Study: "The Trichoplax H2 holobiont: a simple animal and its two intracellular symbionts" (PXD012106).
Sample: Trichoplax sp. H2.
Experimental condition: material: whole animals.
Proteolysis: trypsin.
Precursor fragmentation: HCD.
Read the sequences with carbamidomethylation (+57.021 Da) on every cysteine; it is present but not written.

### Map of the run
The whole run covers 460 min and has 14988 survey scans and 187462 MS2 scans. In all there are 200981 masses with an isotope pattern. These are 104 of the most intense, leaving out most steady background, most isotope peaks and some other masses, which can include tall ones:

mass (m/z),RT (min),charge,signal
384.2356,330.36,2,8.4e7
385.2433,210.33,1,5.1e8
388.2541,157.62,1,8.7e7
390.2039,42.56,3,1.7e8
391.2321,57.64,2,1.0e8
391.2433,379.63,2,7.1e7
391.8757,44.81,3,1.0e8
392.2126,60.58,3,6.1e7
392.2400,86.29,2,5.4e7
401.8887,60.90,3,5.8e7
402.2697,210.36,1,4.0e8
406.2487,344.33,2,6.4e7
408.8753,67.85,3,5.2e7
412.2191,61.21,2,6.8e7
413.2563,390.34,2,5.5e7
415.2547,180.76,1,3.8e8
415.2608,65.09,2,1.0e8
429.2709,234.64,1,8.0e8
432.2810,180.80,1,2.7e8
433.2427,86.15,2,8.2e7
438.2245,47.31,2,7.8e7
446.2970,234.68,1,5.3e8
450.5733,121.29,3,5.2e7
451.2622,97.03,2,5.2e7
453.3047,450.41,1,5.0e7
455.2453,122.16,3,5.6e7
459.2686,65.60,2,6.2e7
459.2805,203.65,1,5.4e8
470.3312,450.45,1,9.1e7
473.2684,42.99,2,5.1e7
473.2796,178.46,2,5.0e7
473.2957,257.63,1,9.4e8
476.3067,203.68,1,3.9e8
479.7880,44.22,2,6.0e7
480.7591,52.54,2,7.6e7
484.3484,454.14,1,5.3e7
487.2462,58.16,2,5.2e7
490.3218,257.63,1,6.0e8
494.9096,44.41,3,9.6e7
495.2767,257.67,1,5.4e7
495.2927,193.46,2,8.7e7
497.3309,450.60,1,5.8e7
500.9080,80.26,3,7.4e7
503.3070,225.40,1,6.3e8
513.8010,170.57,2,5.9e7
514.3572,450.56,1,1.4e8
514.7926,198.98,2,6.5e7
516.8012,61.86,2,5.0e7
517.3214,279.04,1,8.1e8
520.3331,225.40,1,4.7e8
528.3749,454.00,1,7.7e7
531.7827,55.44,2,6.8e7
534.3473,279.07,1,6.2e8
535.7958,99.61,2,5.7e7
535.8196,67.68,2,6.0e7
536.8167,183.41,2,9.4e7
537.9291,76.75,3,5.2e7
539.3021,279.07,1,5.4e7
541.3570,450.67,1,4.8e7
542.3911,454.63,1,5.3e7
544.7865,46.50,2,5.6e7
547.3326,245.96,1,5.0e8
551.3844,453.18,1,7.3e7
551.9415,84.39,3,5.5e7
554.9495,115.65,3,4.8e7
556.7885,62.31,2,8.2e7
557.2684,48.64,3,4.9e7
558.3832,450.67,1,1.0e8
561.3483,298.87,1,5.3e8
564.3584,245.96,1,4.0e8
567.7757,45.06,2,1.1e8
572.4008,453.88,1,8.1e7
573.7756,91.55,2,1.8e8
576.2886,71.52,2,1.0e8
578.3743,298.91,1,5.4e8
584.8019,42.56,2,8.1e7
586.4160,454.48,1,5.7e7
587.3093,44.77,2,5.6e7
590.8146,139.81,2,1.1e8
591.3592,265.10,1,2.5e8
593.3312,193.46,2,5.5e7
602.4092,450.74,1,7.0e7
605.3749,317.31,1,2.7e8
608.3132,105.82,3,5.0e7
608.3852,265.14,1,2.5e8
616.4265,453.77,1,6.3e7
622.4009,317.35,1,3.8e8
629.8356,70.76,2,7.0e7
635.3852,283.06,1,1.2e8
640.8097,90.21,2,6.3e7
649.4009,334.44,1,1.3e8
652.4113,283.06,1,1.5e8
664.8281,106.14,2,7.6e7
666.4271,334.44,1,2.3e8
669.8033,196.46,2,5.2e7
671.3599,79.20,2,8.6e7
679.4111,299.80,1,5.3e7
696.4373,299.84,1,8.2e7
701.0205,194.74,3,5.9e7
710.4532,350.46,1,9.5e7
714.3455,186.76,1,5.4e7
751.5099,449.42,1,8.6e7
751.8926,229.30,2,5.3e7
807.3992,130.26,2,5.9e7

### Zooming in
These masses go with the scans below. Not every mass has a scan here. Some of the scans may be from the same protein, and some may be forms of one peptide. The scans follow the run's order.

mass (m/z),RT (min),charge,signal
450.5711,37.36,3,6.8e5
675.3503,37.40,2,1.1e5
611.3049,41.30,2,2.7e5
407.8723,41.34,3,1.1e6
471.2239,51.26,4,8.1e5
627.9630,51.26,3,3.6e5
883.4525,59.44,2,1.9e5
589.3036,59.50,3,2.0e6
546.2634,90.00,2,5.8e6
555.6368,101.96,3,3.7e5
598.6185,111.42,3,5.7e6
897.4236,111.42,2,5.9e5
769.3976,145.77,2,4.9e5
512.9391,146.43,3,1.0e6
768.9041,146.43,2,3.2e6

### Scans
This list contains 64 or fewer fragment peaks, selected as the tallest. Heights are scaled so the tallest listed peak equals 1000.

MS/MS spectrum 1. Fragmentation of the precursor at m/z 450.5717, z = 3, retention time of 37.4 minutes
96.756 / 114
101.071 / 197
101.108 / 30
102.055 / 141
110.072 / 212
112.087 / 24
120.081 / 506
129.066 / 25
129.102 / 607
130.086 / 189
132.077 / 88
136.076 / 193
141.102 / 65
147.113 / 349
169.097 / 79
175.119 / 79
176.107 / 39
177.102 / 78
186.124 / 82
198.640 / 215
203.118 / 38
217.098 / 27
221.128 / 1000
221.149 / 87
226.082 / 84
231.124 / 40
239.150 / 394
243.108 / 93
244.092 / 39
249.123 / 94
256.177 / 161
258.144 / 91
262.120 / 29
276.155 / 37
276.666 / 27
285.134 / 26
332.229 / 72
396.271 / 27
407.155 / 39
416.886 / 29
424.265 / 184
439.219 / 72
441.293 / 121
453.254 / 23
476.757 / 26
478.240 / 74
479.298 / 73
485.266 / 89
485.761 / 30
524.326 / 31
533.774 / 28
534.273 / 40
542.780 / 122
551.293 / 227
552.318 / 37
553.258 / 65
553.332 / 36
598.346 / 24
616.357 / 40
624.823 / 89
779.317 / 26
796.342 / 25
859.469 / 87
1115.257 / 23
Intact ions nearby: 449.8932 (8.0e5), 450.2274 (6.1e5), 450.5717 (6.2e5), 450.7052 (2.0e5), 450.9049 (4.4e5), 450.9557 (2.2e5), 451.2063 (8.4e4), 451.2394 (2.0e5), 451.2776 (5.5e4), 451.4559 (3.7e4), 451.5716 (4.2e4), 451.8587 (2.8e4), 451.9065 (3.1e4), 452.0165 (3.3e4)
Proposed peptide: TFNQDKHFGKK
Conf.: 0.99
Source protein: Peptidase C1A papain C-terminal domain-containing protein (TRIADDRAFT_63119, B3S1Y3, Trichoplax adhaerens)
Fragment assignments: 147.113 -> y1+ | 332.229 -> y3+ | 479.298 -> y4+ | 616.357 -> y5+ | 551.293 -> y9++ | 624.823 -> y10++ | 416.886 -> y10+++ | 249.123 -> b2+ | 129.102 -> y1-H2O+ | 130.086 -> y1-NH3+ | 485.266 -> y8-H2O++ | 485.761 -> y8-NH3++ | 542.780 -> y9-NH3++ | 221.128 -> a2+ | 186.124 -> GK internal | 243.108 -> NQ internal | 244.092 -> QD internal | 262.120 -> FN internal | 285.134 -> HF internal | 101.071 -> imm(Q) | 101.108 -> imm(K) | 110.072 -> imm(H) | 120.081 -> imm(F)
Further peaks fit a co-eluting peptide: VRPAQNENYEK, 3+, precursor 449.89. Ions: 256.177 -> b2+ | 276.155 -> y2+ | 424.265 -> b4+ | 439.219 -> y3+ | 553.258 -> y4+ | 796.342 -> y6+

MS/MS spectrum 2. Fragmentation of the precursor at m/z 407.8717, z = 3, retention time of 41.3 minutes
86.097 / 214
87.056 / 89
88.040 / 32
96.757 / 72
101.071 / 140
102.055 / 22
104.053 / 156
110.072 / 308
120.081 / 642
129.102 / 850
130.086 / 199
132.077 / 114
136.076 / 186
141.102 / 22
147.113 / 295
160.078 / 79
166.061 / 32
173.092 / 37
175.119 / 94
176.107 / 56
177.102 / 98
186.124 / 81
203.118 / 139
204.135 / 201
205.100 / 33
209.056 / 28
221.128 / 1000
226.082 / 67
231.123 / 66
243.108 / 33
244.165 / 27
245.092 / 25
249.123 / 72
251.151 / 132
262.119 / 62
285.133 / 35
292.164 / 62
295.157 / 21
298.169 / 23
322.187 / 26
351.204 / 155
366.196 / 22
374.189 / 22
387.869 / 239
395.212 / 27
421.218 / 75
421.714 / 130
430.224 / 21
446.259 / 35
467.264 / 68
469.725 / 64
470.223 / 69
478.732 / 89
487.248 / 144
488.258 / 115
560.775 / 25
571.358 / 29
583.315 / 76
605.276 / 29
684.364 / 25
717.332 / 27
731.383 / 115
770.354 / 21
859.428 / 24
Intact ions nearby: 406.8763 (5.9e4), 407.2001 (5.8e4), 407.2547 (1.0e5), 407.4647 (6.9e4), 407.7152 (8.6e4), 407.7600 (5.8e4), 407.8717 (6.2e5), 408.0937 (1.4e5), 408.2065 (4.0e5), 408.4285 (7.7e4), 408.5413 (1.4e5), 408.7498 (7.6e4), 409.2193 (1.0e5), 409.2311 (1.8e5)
Compared with scan 1, the neutral mass is about 128.10 Da lighter. Recurring here: scan 1's b2+ and y1+. Shifted by that mass, divided by the ion's charge: that scan's y3+ to 204.135 (y2+ here), y4+ to 351.204 (y3+ here), y5+ to 488.258 (y4+ here), y9++ to 487.248 (y8++ here), y10++ to 560.775 (y9++ here).
Proposed peptide: TFNQDKHFGK
Conf.: 0.99
Source protein: Peptidase C1A papain C-terminal domain-containing protein (TRIADDRAFT_63119, B3S1Y3, Trichoplax adhaerens)
Fragment assignments: 147.113 -> y1+ | 204.135 -> y2+ | 351.204 -> y3+ | 176.107 -> y3++ | 488.258 -> y4+ | 731.383 -> y6+ | 366.196 -> y6++ | 859.428 -> y7+ | 430.224 -> y7++ | 487.248 -> y8++ | 560.775 -> y9++ | 374.189 -> y9+++ | 249.123 -> b2+ | 129.102 -> y1-H2O+ | 130.086 -> y1-NH3+ | 186.124 -> y2-H2O+ | 421.218 -> y7-H2O++ | 421.714 -> y7-NH3++ | 478.732 -> y8-NH3++ | 717.332 -> b6-NH3+ | 221.128 -> a2+ | 243.108 -> NQ internal | 262.119 -> FN internal | 285.133 -> HF internal | 87.056 -> imm(N) | 88.040 -> imm(D) | 101.071 -> imm(Q) | 110.072 -> imm(H) | 120.081 -> imm(F)

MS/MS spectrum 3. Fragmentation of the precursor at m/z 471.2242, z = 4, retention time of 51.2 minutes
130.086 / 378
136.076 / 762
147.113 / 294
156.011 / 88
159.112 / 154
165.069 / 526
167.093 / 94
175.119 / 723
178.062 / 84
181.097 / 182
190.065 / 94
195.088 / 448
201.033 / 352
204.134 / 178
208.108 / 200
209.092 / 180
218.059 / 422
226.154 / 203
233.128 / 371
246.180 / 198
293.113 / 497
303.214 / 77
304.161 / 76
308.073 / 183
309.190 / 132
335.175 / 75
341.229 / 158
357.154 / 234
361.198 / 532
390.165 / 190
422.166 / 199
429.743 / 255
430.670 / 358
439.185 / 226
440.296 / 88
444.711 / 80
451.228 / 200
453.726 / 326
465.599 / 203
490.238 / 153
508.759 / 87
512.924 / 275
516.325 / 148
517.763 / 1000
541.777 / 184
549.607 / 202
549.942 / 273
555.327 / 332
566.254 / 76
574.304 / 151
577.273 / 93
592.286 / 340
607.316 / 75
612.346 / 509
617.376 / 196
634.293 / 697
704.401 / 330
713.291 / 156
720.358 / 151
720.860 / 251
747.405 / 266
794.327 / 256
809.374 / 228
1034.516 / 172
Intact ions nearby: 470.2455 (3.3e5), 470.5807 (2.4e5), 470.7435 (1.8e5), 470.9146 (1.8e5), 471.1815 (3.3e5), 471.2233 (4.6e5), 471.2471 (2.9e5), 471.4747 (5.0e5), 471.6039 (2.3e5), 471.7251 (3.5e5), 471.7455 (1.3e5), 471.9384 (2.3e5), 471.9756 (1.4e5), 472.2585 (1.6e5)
Proposed peptide: GCQPYEIPKCEHHVK
Conf.: 0.99
Source protein: Peptidase C1A papain C-terminal domain-containing protein (TRIADDRAFT_63119, B3S1Y3, Trichoplax adhaerens)
Fragment assignments: 147.113 -> y1+ | 246.180 -> y2+ | 809.374 -> y6+ | 1034.516 -> y8+ | 517.763 -> y8++ | 574.304 -> y9++ | 720.358 -> y11++ | 512.924 -> y12+++ | 218.059 -> b2+ | 130.086 -> y1-NH3+ | 508.759 -> y8-H2O++ | 190.065 -> a2+ | 390.165 -> PYE internal | 136.076 -> imm(Y) | 720.860 -> y11++ isotope
Further peaks fit a co-eluting peptide: RALVDGPSTNVKR, 3+, precursor 471.60. Ions: 175.119 -> y1+ | 303.214 -> y2+ | 341.229 -> b3+ | 440.296 -> b4+ | 516.325 -> y4+ | 555.327 -> b5+ | 612.346 -> b6+ | 617.376 -> y5+ | 704.401 -> y6+

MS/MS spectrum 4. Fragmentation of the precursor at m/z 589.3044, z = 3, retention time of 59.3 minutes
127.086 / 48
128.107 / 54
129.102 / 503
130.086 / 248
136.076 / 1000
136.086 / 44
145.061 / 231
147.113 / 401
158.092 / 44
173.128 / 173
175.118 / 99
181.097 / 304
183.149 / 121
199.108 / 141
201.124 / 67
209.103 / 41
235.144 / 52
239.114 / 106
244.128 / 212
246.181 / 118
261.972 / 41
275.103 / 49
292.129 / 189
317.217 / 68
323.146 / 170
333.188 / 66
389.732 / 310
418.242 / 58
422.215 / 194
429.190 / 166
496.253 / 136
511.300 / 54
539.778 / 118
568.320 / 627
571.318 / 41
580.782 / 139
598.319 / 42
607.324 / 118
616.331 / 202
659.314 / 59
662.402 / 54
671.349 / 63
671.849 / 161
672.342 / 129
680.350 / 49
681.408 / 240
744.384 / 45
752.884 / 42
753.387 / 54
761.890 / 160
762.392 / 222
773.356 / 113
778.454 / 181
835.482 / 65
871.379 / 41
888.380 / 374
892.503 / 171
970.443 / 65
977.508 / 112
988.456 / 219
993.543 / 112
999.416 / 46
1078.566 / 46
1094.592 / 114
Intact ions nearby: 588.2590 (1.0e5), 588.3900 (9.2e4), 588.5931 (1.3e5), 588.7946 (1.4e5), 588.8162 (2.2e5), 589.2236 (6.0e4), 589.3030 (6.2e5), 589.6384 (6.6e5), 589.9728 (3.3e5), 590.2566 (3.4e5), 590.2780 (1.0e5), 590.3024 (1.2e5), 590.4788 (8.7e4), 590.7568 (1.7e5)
Proposed peptide: SGVYQHTTGGPLGGHAVK
Conf.: 0.99
Source protein: Peptidase C1A papain C-terminal domain-containing protein (TRIADDRAFT_63119, B3S1Y3, Trichoplax adhaerens)
Fragment assignments: 147.113 -> y1+ | 246.181 -> y2+ | 317.217 -> y3+ | 511.300 -> y5+ | 568.320 -> y6+ | 681.408 -> y7+ | 778.454 -> y8+ | 389.732 -> y8++ | 835.482 -> y9+ | 418.242 -> y9++ | 892.503 -> y10+ | 993.543 -> y11+ | 1094.592 -> y12+ | 616.331 -> y13++ | 680.350 -> y14++ | 761.890 -> y15++ | 145.061 -> b2+ | 244.128 -> b3+ | 773.356 -> b7+ | 988.456 -> b10+ | 129.102 -> y1-H2O+ | 130.086 -> y1-NH3+ | 607.324 -> y13-H2O++ | 671.349 -> y14-H2O++ | 671.849 -> y14-NH3++ | 752.884 -> y15-H2O++ | 753.387 -> y15-NH3++ | 429.190 -> b8-NH3++ | 970.443 -> b10-H2O+ | 209.103 -> HA internal | 239.114 -> HT internal | 292.129 -> YQ internal | 323.146 -> GGHA internal | 136.076 -> imm(Y) | 762.392 -> y15++ isotope

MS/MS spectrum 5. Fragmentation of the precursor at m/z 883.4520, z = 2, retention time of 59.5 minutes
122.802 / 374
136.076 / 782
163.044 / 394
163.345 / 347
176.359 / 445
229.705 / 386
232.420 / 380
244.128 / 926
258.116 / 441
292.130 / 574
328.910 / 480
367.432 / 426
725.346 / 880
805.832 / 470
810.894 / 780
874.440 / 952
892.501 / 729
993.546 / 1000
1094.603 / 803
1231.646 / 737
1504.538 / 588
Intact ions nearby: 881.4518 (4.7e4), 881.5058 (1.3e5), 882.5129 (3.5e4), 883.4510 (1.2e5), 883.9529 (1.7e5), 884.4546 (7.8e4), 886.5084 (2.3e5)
The same neutral mass as scan 4, at another charge and at about the same time. Recurring here: scan 4's b3+, y10+, y11+ and y12+.
Proposed peptide: SGVYQHTTGGPLGGHAVK
Conf.: 0.90
Source protein: Peptidase C1A papain C-terminal domain-containing protein (TRIADDRAFT_63119, B3S1Y3, Trichoplax adhaerens)
Fragment assignments: 892.501 -> y10+ | 993.546 -> y11+ | 1094.603 -> y12+ | 1231.646 -> y13+ | 244.128 -> b3+ | 725.346 -> b15++ | 874.440 -> p-H2O++ | 292.130 -> YQ internal | 136.076 -> imm(Y)

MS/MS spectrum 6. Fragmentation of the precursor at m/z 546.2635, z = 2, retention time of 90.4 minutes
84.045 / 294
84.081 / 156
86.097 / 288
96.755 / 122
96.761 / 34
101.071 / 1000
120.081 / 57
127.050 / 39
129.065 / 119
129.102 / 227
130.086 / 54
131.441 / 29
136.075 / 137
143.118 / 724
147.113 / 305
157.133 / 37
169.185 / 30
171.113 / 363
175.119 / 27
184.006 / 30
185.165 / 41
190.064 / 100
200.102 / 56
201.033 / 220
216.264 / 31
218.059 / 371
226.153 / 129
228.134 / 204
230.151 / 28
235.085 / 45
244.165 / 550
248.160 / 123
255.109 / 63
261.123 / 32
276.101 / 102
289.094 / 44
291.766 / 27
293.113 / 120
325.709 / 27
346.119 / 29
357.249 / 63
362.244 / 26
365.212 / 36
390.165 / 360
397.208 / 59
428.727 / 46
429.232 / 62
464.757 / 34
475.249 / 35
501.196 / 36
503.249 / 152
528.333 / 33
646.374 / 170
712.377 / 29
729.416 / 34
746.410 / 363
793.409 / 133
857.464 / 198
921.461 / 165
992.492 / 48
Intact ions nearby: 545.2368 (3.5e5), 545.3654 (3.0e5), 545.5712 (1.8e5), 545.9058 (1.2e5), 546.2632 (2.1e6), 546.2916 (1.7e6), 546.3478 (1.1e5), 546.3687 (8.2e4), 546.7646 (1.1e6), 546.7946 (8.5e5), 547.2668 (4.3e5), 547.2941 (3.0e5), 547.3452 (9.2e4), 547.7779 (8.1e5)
Relative to scan 3, the neutral mass is about 790.36 Da lighter. Recurring here: scan 3's b2+ and y1+. Moved by the same mass: scan 3's y8+ to 244.165 (y2+ here).
Proposed peptide: GCQPYEIPK
Conf.: 0.99
Source protein: Peptidase C1A papain C-terminal domain-containing protein (TRIADDRAFT_63119, B3S1Y3, Trichoplax adhaerens)
Fragment assignments: 147.113 -> y1+ | 244.165 -> y2+ | 357.249 -> y3+ | 746.410 -> y6+ | 218.059 -> b2+ | 346.119 -> b3+ | 129.102 -> y1-H2O+ | 130.086 -> y1-NH3+ | 226.153 -> y2-H2O+ | 428.727 -> y7-H2O++ | 190.064 -> a2+ | 390.165 -> PYE internal | 503.249 -> PYEI internal | 84.045 -> imm(E-H2O) | 84.081 -> imm(K-NH3) | 86.097 -> imm(L/I) | 101.071 -> imm(Q) | 136.075 -> imm(Y)

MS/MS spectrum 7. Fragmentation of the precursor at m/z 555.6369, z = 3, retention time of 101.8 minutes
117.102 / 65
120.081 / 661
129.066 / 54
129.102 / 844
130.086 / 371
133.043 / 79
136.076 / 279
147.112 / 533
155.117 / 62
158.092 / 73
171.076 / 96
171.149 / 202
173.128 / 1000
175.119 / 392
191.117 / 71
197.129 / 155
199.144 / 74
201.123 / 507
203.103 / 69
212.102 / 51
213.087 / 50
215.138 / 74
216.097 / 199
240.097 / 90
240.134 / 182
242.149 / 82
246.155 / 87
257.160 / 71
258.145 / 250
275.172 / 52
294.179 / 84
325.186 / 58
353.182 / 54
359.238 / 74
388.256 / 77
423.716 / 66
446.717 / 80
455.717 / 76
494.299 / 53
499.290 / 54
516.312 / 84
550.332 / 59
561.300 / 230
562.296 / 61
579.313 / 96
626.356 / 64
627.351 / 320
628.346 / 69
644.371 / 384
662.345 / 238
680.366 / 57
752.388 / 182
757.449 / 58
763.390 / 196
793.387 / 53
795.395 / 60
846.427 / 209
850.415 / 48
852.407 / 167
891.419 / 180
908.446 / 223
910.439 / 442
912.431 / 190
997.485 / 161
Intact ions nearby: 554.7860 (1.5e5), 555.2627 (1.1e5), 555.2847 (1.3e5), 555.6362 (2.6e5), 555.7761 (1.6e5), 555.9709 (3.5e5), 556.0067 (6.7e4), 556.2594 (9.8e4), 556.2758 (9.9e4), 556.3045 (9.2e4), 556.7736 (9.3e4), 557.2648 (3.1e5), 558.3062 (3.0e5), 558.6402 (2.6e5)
Proposed peptide: KSYSITNNIQQIQK
Conf.: 0.99
Source protein: Peptidase C1A papain C-terminal domain-containing protein (TRIADDRAFT_63119, B3S1Y3, Trichoplax adhaerens)
Fragment assignments: 147.112 -> y1+ | 275.172 -> y2+ | 388.256 -> y3+ | 516.312 -> y4+ | 644.371 -> y5+ | 757.449 -> y6+ | 579.313 -> b5+ | 680.366 -> b6+ | 908.446 -> b8+ | 129.102 -> y1-H2O+ | 130.086 -> y1-NH3+ | 257.160 -> y2-H2O+ | 258.145 -> y2-NH3+ | 499.290 -> y4-NH3+ | 627.351 -> y5-NH3+ | 561.300 -> b5-H2O+ | 662.345 -> b6-H2O+ | 891.419 -> b8-NH3+ | 136.076 -> imm(Y)

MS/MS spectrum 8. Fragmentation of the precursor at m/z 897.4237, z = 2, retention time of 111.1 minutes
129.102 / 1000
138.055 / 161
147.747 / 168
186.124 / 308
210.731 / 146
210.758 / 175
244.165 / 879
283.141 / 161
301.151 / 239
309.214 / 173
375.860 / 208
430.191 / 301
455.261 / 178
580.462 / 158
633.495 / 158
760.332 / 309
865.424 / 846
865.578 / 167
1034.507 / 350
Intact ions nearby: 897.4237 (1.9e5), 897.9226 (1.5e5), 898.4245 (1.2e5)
Proposed peptide: GKDECGIESSIVAGM(ox)PK
Conf.: 0.90
Source protein: Peptidase C1A papain C-terminal domain-containing protein (TRIADDRAFT_63119, B3S1Y3, Trichoplax adhaerens)
Fragment assignments: 244.165 -> y2+ | 1034.507 -> y10+ | 186.124 -> b2+ | 301.151 -> b3+ | 430.191 -> b4+ | 760.332 -> b7+ | 129.102 -> y1-H2O+ | 455.261 -> y5-CH4SO+ | 283.141 -> b3-H2O+ | 865.424 -> p-CH4SO++

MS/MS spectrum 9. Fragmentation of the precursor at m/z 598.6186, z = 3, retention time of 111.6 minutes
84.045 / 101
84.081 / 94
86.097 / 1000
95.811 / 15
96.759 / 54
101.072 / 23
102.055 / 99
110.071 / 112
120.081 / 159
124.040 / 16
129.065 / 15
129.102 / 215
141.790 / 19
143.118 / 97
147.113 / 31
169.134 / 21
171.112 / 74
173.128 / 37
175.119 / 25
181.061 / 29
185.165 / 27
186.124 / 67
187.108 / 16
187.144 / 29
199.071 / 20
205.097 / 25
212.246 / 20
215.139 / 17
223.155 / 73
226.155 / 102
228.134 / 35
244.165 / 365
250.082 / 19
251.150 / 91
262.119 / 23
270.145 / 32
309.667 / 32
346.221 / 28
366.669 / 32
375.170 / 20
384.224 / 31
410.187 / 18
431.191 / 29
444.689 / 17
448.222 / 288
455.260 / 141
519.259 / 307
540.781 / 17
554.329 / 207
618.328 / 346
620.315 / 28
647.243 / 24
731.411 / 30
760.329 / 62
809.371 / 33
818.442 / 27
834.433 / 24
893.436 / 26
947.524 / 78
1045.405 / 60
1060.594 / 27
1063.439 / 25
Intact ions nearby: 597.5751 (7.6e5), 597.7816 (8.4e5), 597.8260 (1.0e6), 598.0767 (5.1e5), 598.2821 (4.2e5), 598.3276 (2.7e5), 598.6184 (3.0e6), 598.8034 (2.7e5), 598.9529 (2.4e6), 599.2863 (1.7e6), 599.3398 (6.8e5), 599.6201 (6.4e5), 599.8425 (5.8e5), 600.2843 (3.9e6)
The same neutral mass as scan 8, at another charge and at about the same time. Shared peaks include scan 8's b2+, b7+ and y2+.
Proposed peptide: GKDECGIESSIVAGM(ox)PK
Conf.: 0.99
Source protein: Peptidase C1A papain C-terminal domain-containing protein (TRIADDRAFT_63119, B3S1Y3, Trichoplax adhaerens)
Fragment assignments: 147.113 -> y1+ | 244.165 -> y2+ | 448.222 -> y4+ | 519.259 -> y5+ | 618.328 -> y6+ | 309.667 -> y6++ | 731.411 -> y7+ | 818.442 -> y8+ | 186.124 -> b2+ | 647.243 -> b6+ | 760.329 -> b7+ | 1063.439 -> b10+ | 129.102 -> y1-H2O+ | 226.155 -> y2-H2O+ | 384.224 -> y4-CH4SO+ | 431.191 -> y4-NH3+ | 455.260 -> y5-CH4SO+ | 554.329 -> y6-CH4SO+ | 101.072 -> AG-CO internal | 129.065 -> AG internal | 143.118 -> GI-CO internal | 171.112 -> GI internal | 228.134 -> VAG internal | 375.170 -> VAGM(ox) internal | 84.045 -> imm(E-H2O) | 84.081 -> imm(K-NH3) | 86.097 -> imm(L/I) | 102.055 -> imm(E)

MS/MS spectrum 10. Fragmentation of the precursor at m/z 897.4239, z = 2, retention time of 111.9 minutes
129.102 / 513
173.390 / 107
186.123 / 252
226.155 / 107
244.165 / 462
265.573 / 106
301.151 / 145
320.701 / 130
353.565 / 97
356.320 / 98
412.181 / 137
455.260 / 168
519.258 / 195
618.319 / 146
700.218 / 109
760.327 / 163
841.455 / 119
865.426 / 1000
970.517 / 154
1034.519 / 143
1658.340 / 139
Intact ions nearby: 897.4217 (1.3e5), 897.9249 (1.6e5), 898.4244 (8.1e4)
The same precursor as scan 8. Recurring here: that scan's b2+, b3+, b7+, y2+ and y10+.
Proposed peptide: GKDECGIESSIVAGM(ox)PK
Conf.: 0.90
Source protein: Peptidase C1A papain C-terminal domain-containing protein (TRIADDRAFT_63119, B3S1Y3, Trichoplax adhaerens)
Fragment assignments: 244.165 -> y2+ | 519.258 -> y5+ | 618.319 -> y6+ | 1034.519 -> y10+ | 186.123 -> b2+ | 301.151 -> b3+ | 760.327 -> b7+ | 129.102 -> y1-H2O+ | 226.155 -> y2-H2O+ | 455.260 -> y5-CH4SO+ | 970.517 -> y10-CH4SO+ | 412.181 -> b4-H2O+ | 865.426 -> p-CH4SO++

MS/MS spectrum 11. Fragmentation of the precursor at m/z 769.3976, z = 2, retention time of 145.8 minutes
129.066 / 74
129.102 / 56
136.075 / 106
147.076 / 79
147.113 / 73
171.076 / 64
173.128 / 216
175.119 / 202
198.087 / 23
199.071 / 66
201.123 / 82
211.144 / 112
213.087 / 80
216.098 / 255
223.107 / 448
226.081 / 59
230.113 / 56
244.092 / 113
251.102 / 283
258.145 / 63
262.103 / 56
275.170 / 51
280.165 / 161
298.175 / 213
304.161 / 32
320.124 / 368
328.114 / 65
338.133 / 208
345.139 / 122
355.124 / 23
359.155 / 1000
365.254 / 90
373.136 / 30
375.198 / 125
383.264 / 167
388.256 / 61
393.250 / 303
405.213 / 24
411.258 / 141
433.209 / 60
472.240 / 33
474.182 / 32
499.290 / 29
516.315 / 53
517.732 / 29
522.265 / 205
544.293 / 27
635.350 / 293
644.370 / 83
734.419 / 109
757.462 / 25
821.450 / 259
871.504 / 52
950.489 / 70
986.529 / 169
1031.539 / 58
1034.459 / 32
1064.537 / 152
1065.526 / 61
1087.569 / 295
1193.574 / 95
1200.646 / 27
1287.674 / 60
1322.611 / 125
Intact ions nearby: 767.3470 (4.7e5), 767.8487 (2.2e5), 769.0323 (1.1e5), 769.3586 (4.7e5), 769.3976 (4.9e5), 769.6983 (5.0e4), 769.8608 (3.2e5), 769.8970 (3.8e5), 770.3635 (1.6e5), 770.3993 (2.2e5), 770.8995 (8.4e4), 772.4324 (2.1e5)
Relative to scan 7, this peptide measures about 127.11 Da lighter. Shared peaks include that scan's y1+, y2+, y3+, y4+, y5+ and y6+.
Proposed peptide: SYSITN(deam)NIQQIQK
Conf.: 0.95
Source protein: Peptidase C1A papain C-terminal domain-containing protein (TRIADDRAFT_63119, B3S1Y3, Trichoplax adhaerens)
Fragment assignments: 147.113 -> y1+ | 275.170 -> y2+ | 388.256 -> y3+ | 516.315 -> y4+ | 644.370 -> y5+ | 757.462 -> y6+ | 871.504 -> y7+ | 986.529 -> y8+ | 1087.569 -> y9+ | 544.293 -> y9++ | 1200.646 -> y10+ | 1287.674 -> y11+ | 251.102 -> b2+ | 338.133 -> b3+ | 129.102 -> y1-H2O+ | 258.145 -> y2-NH3+ | 499.290 -> y4-NH3+ | 635.350 -> y11-H2O++ | 320.124 -> b3-H2O+ | 433.209 -> b4-H2O+ | 223.107 -> a2+ | 136.075 -> imm(Y)

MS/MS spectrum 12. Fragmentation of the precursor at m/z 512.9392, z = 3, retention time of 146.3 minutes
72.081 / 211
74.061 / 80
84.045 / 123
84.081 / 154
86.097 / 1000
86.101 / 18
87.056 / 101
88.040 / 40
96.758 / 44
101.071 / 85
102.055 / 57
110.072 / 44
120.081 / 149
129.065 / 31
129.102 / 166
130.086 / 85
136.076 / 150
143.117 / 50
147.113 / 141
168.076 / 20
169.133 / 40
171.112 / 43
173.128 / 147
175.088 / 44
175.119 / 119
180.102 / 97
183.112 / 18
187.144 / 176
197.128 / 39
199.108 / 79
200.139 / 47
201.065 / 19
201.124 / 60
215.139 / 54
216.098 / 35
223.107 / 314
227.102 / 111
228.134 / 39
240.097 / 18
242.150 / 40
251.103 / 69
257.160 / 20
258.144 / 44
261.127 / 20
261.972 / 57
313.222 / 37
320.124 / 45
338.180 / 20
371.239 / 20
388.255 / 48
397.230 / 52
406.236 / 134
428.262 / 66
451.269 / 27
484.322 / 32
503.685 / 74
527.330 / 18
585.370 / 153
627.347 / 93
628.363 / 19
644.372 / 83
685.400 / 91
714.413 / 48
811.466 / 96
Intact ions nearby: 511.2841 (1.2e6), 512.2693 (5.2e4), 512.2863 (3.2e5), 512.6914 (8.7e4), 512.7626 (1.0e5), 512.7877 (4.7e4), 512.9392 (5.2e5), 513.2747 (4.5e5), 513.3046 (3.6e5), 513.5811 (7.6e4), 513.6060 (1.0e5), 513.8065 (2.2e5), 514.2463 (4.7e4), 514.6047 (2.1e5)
Relative to scan 11, this peptide measures about 0.98 Da lighter. Recurring here: scan 11's b2+, y1+, y3+ and y5+.
Proposed peptide: SYSITNNIQQIQK
Conf.: 0.90
Source protein: Peptidase C1A papain C-terminal domain-containing protein (TRIADDRAFT_63119, B3S1Y3, Trichoplax adhaerens)
Fragment assignments: 147.113 -> y1+ | 74.061 -> y1++ | 388.255 -> y3+ | 644.372 -> y5+ | 251.103 -> b2+ | 129.102 -> y1-H2O+ | 130.086 -> y1-NH3+ | 257.160 -> y2-H2O+ | 258.144 -> y2-NH3+ | 627.347 -> y5-NH3+ | 320.124 -> b3-H2O+ | 223.107 -> a2+ | 84.045 -> imm(Q-NH3) | 84.081 -> imm(K-NH3) | 86.097 -> imm(L/I) | 87.056 -> imm(N) | 101.071 -> imm(Q) | 136.076 -> imm(Y)

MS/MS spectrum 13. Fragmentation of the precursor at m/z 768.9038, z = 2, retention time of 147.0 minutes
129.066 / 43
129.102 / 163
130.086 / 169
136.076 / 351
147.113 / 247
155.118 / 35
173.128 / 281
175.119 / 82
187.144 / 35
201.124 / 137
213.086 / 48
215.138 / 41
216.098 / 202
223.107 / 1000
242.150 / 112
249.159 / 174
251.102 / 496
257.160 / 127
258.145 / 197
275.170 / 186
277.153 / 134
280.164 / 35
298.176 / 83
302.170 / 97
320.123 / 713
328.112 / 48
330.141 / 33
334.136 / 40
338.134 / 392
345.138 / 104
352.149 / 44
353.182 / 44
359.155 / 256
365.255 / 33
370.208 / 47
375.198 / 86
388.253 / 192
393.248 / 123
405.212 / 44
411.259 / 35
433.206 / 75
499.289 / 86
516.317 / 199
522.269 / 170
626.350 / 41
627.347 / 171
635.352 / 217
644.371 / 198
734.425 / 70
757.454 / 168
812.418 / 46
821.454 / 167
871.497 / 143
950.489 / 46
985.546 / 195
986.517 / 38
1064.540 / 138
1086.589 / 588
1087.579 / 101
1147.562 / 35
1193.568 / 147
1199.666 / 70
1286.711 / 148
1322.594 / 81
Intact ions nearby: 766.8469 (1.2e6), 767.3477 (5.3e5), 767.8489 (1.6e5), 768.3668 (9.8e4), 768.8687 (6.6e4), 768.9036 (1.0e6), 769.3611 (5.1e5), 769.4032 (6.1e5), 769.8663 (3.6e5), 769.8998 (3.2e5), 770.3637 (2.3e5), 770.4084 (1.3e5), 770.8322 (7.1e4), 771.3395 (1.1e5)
Same neutral mass as scan 12, at another charge. Shared peaks include that scan's b2+, y1+, y3+ and y5+.
Proposed peptide: SYSITNNIQQIQK
Conf.: 0.99
Source protein: Peptidase C1A papain C-terminal domain-containing protein (TRIADDRAFT_63119, B3S1Y3, Trichoplax adhaerens)
Fragment assignments: 147.113 -> y1+ | 275.170 -> y2+ | 388.253 -> y3+ | 516.317 -> y4+ | 644.371 -> y5+ | 757.454 -> y6+ | 871.497 -> y7+ | 985.546 -> y8+ | 1086.589 -> y9+ | 1199.666 -> y10+ | 1286.711 -> y11+ | 251.102 -> b2+ | 338.134 -> b3+ | 129.102 -> y1-H2O+ | 130.086 -> y1-NH3+ | 257.160 -> y2-H2O+ | 258.145 -> y2-NH3+ | 499.289 -> y4-NH3+ | 627.347 -> y5-NH3+ | 320.123 -> b3-H2O+ | 433.206 -> b4-H2O+ | 223.107 -> a2+ | 173.128 -> SI-CO internal | 187.144 -> IT-CO internal | 201.124 -> SI internal | 215.138 -> IT internal | 242.150 -> IQ internal | 302.170 -> SIT internal | 330.141 -> TNN internal | 370.208 -> IQQ internal | 136.076 -> imm(Y)
Further peaks fit a co-eluting peptide: TNEENESVLFAER, 2+, precursor 769.36. Ions: 175.119 -> y1+ | 216.098 -> b2+ | 345.138 -> b3+ | 375.198 -> y3+ | 522.269 -> y4+ | 635.352 -> y5+ | 821.454 -> y7+ | 950.489 -> y8+ | 1064.540 -> y9+

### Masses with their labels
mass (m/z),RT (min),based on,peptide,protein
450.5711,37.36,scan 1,TFNQDKHFGKK,Peptidase C1A papain C-terminal domain-containing protein (B3S1Y3)
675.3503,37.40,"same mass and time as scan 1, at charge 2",TFNQDKHFGKK,Peptidase C1A papain C-terminal domain-containing protein (B3S1Y3)
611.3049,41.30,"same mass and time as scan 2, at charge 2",TFNQDKHFGK,Peptidase C1A papain C-terminal domain-containing protein (B3S1Y3)
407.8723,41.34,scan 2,TFNQDKHFGK,Peptidase C1A papain C-terminal domain-containing protein (B3S1Y3)
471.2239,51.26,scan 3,GCQPYEIPKCEHHVK,Peptidase C1A papain C-terminal domain-containing protein (B3S1Y3)
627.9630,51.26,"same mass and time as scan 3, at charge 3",GCQPYEIPKCEHHVK,Peptidase C1A papain C-terminal domain-containing protein (B3S1Y3)
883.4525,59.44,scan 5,SGVYQHTTGGPLGGHAVK,Peptidase C1A papain C-terminal domain-containing protein (B3S1Y3)
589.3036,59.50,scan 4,SGVYQHTTGGPLGGHAVK,Peptidase C1A papain C-terminal domain-containing protein (B3S1Y3)
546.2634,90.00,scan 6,GCQPYEIPK,Peptidase C1A papain C-terminal domain-containing protein (B3S1Y3)
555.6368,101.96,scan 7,KSYSITNNIQQIQK,Peptidase C1A papain C-terminal domain-containing protein (B3S1Y3)
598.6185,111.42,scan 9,GKDECGIESSIVAGM(ox)PK,Peptidase C1A papain C-terminal domain-containing protein (B3S1Y3)
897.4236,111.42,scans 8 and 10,GKDECGIESSIVAGM(ox)PK,Peptidase C1A papain C-terminal domain-containing protein (B3S1Y3)
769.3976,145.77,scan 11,SYSITN(deam)NIQQIQK,Peptidase C1A papain C-terminal domain-containing protein (B3S1Y3)
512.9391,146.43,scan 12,SYSITNNIQQIQK,Peptidase C1A papain C-terminal domain-containing protein (B3S1Y3)
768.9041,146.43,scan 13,SYSITNNIQQIQK,Peptidase C1A papain C-terminal domain-containing protein (B3S1Y3)

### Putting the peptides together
- Scans 1, 2, 3, 4, 5, 6, 7, 8, 9, 10, 11, 12 and 13: 8 peptides of Peptidase C1A papain C-terminal domain-containing protein (TRIADDRAFT_63119, B3S1Y3, Trichoplax adhaerens). These scans cover residues 179-193, 219-242, 265-282 and 316-332 of its 333 residues.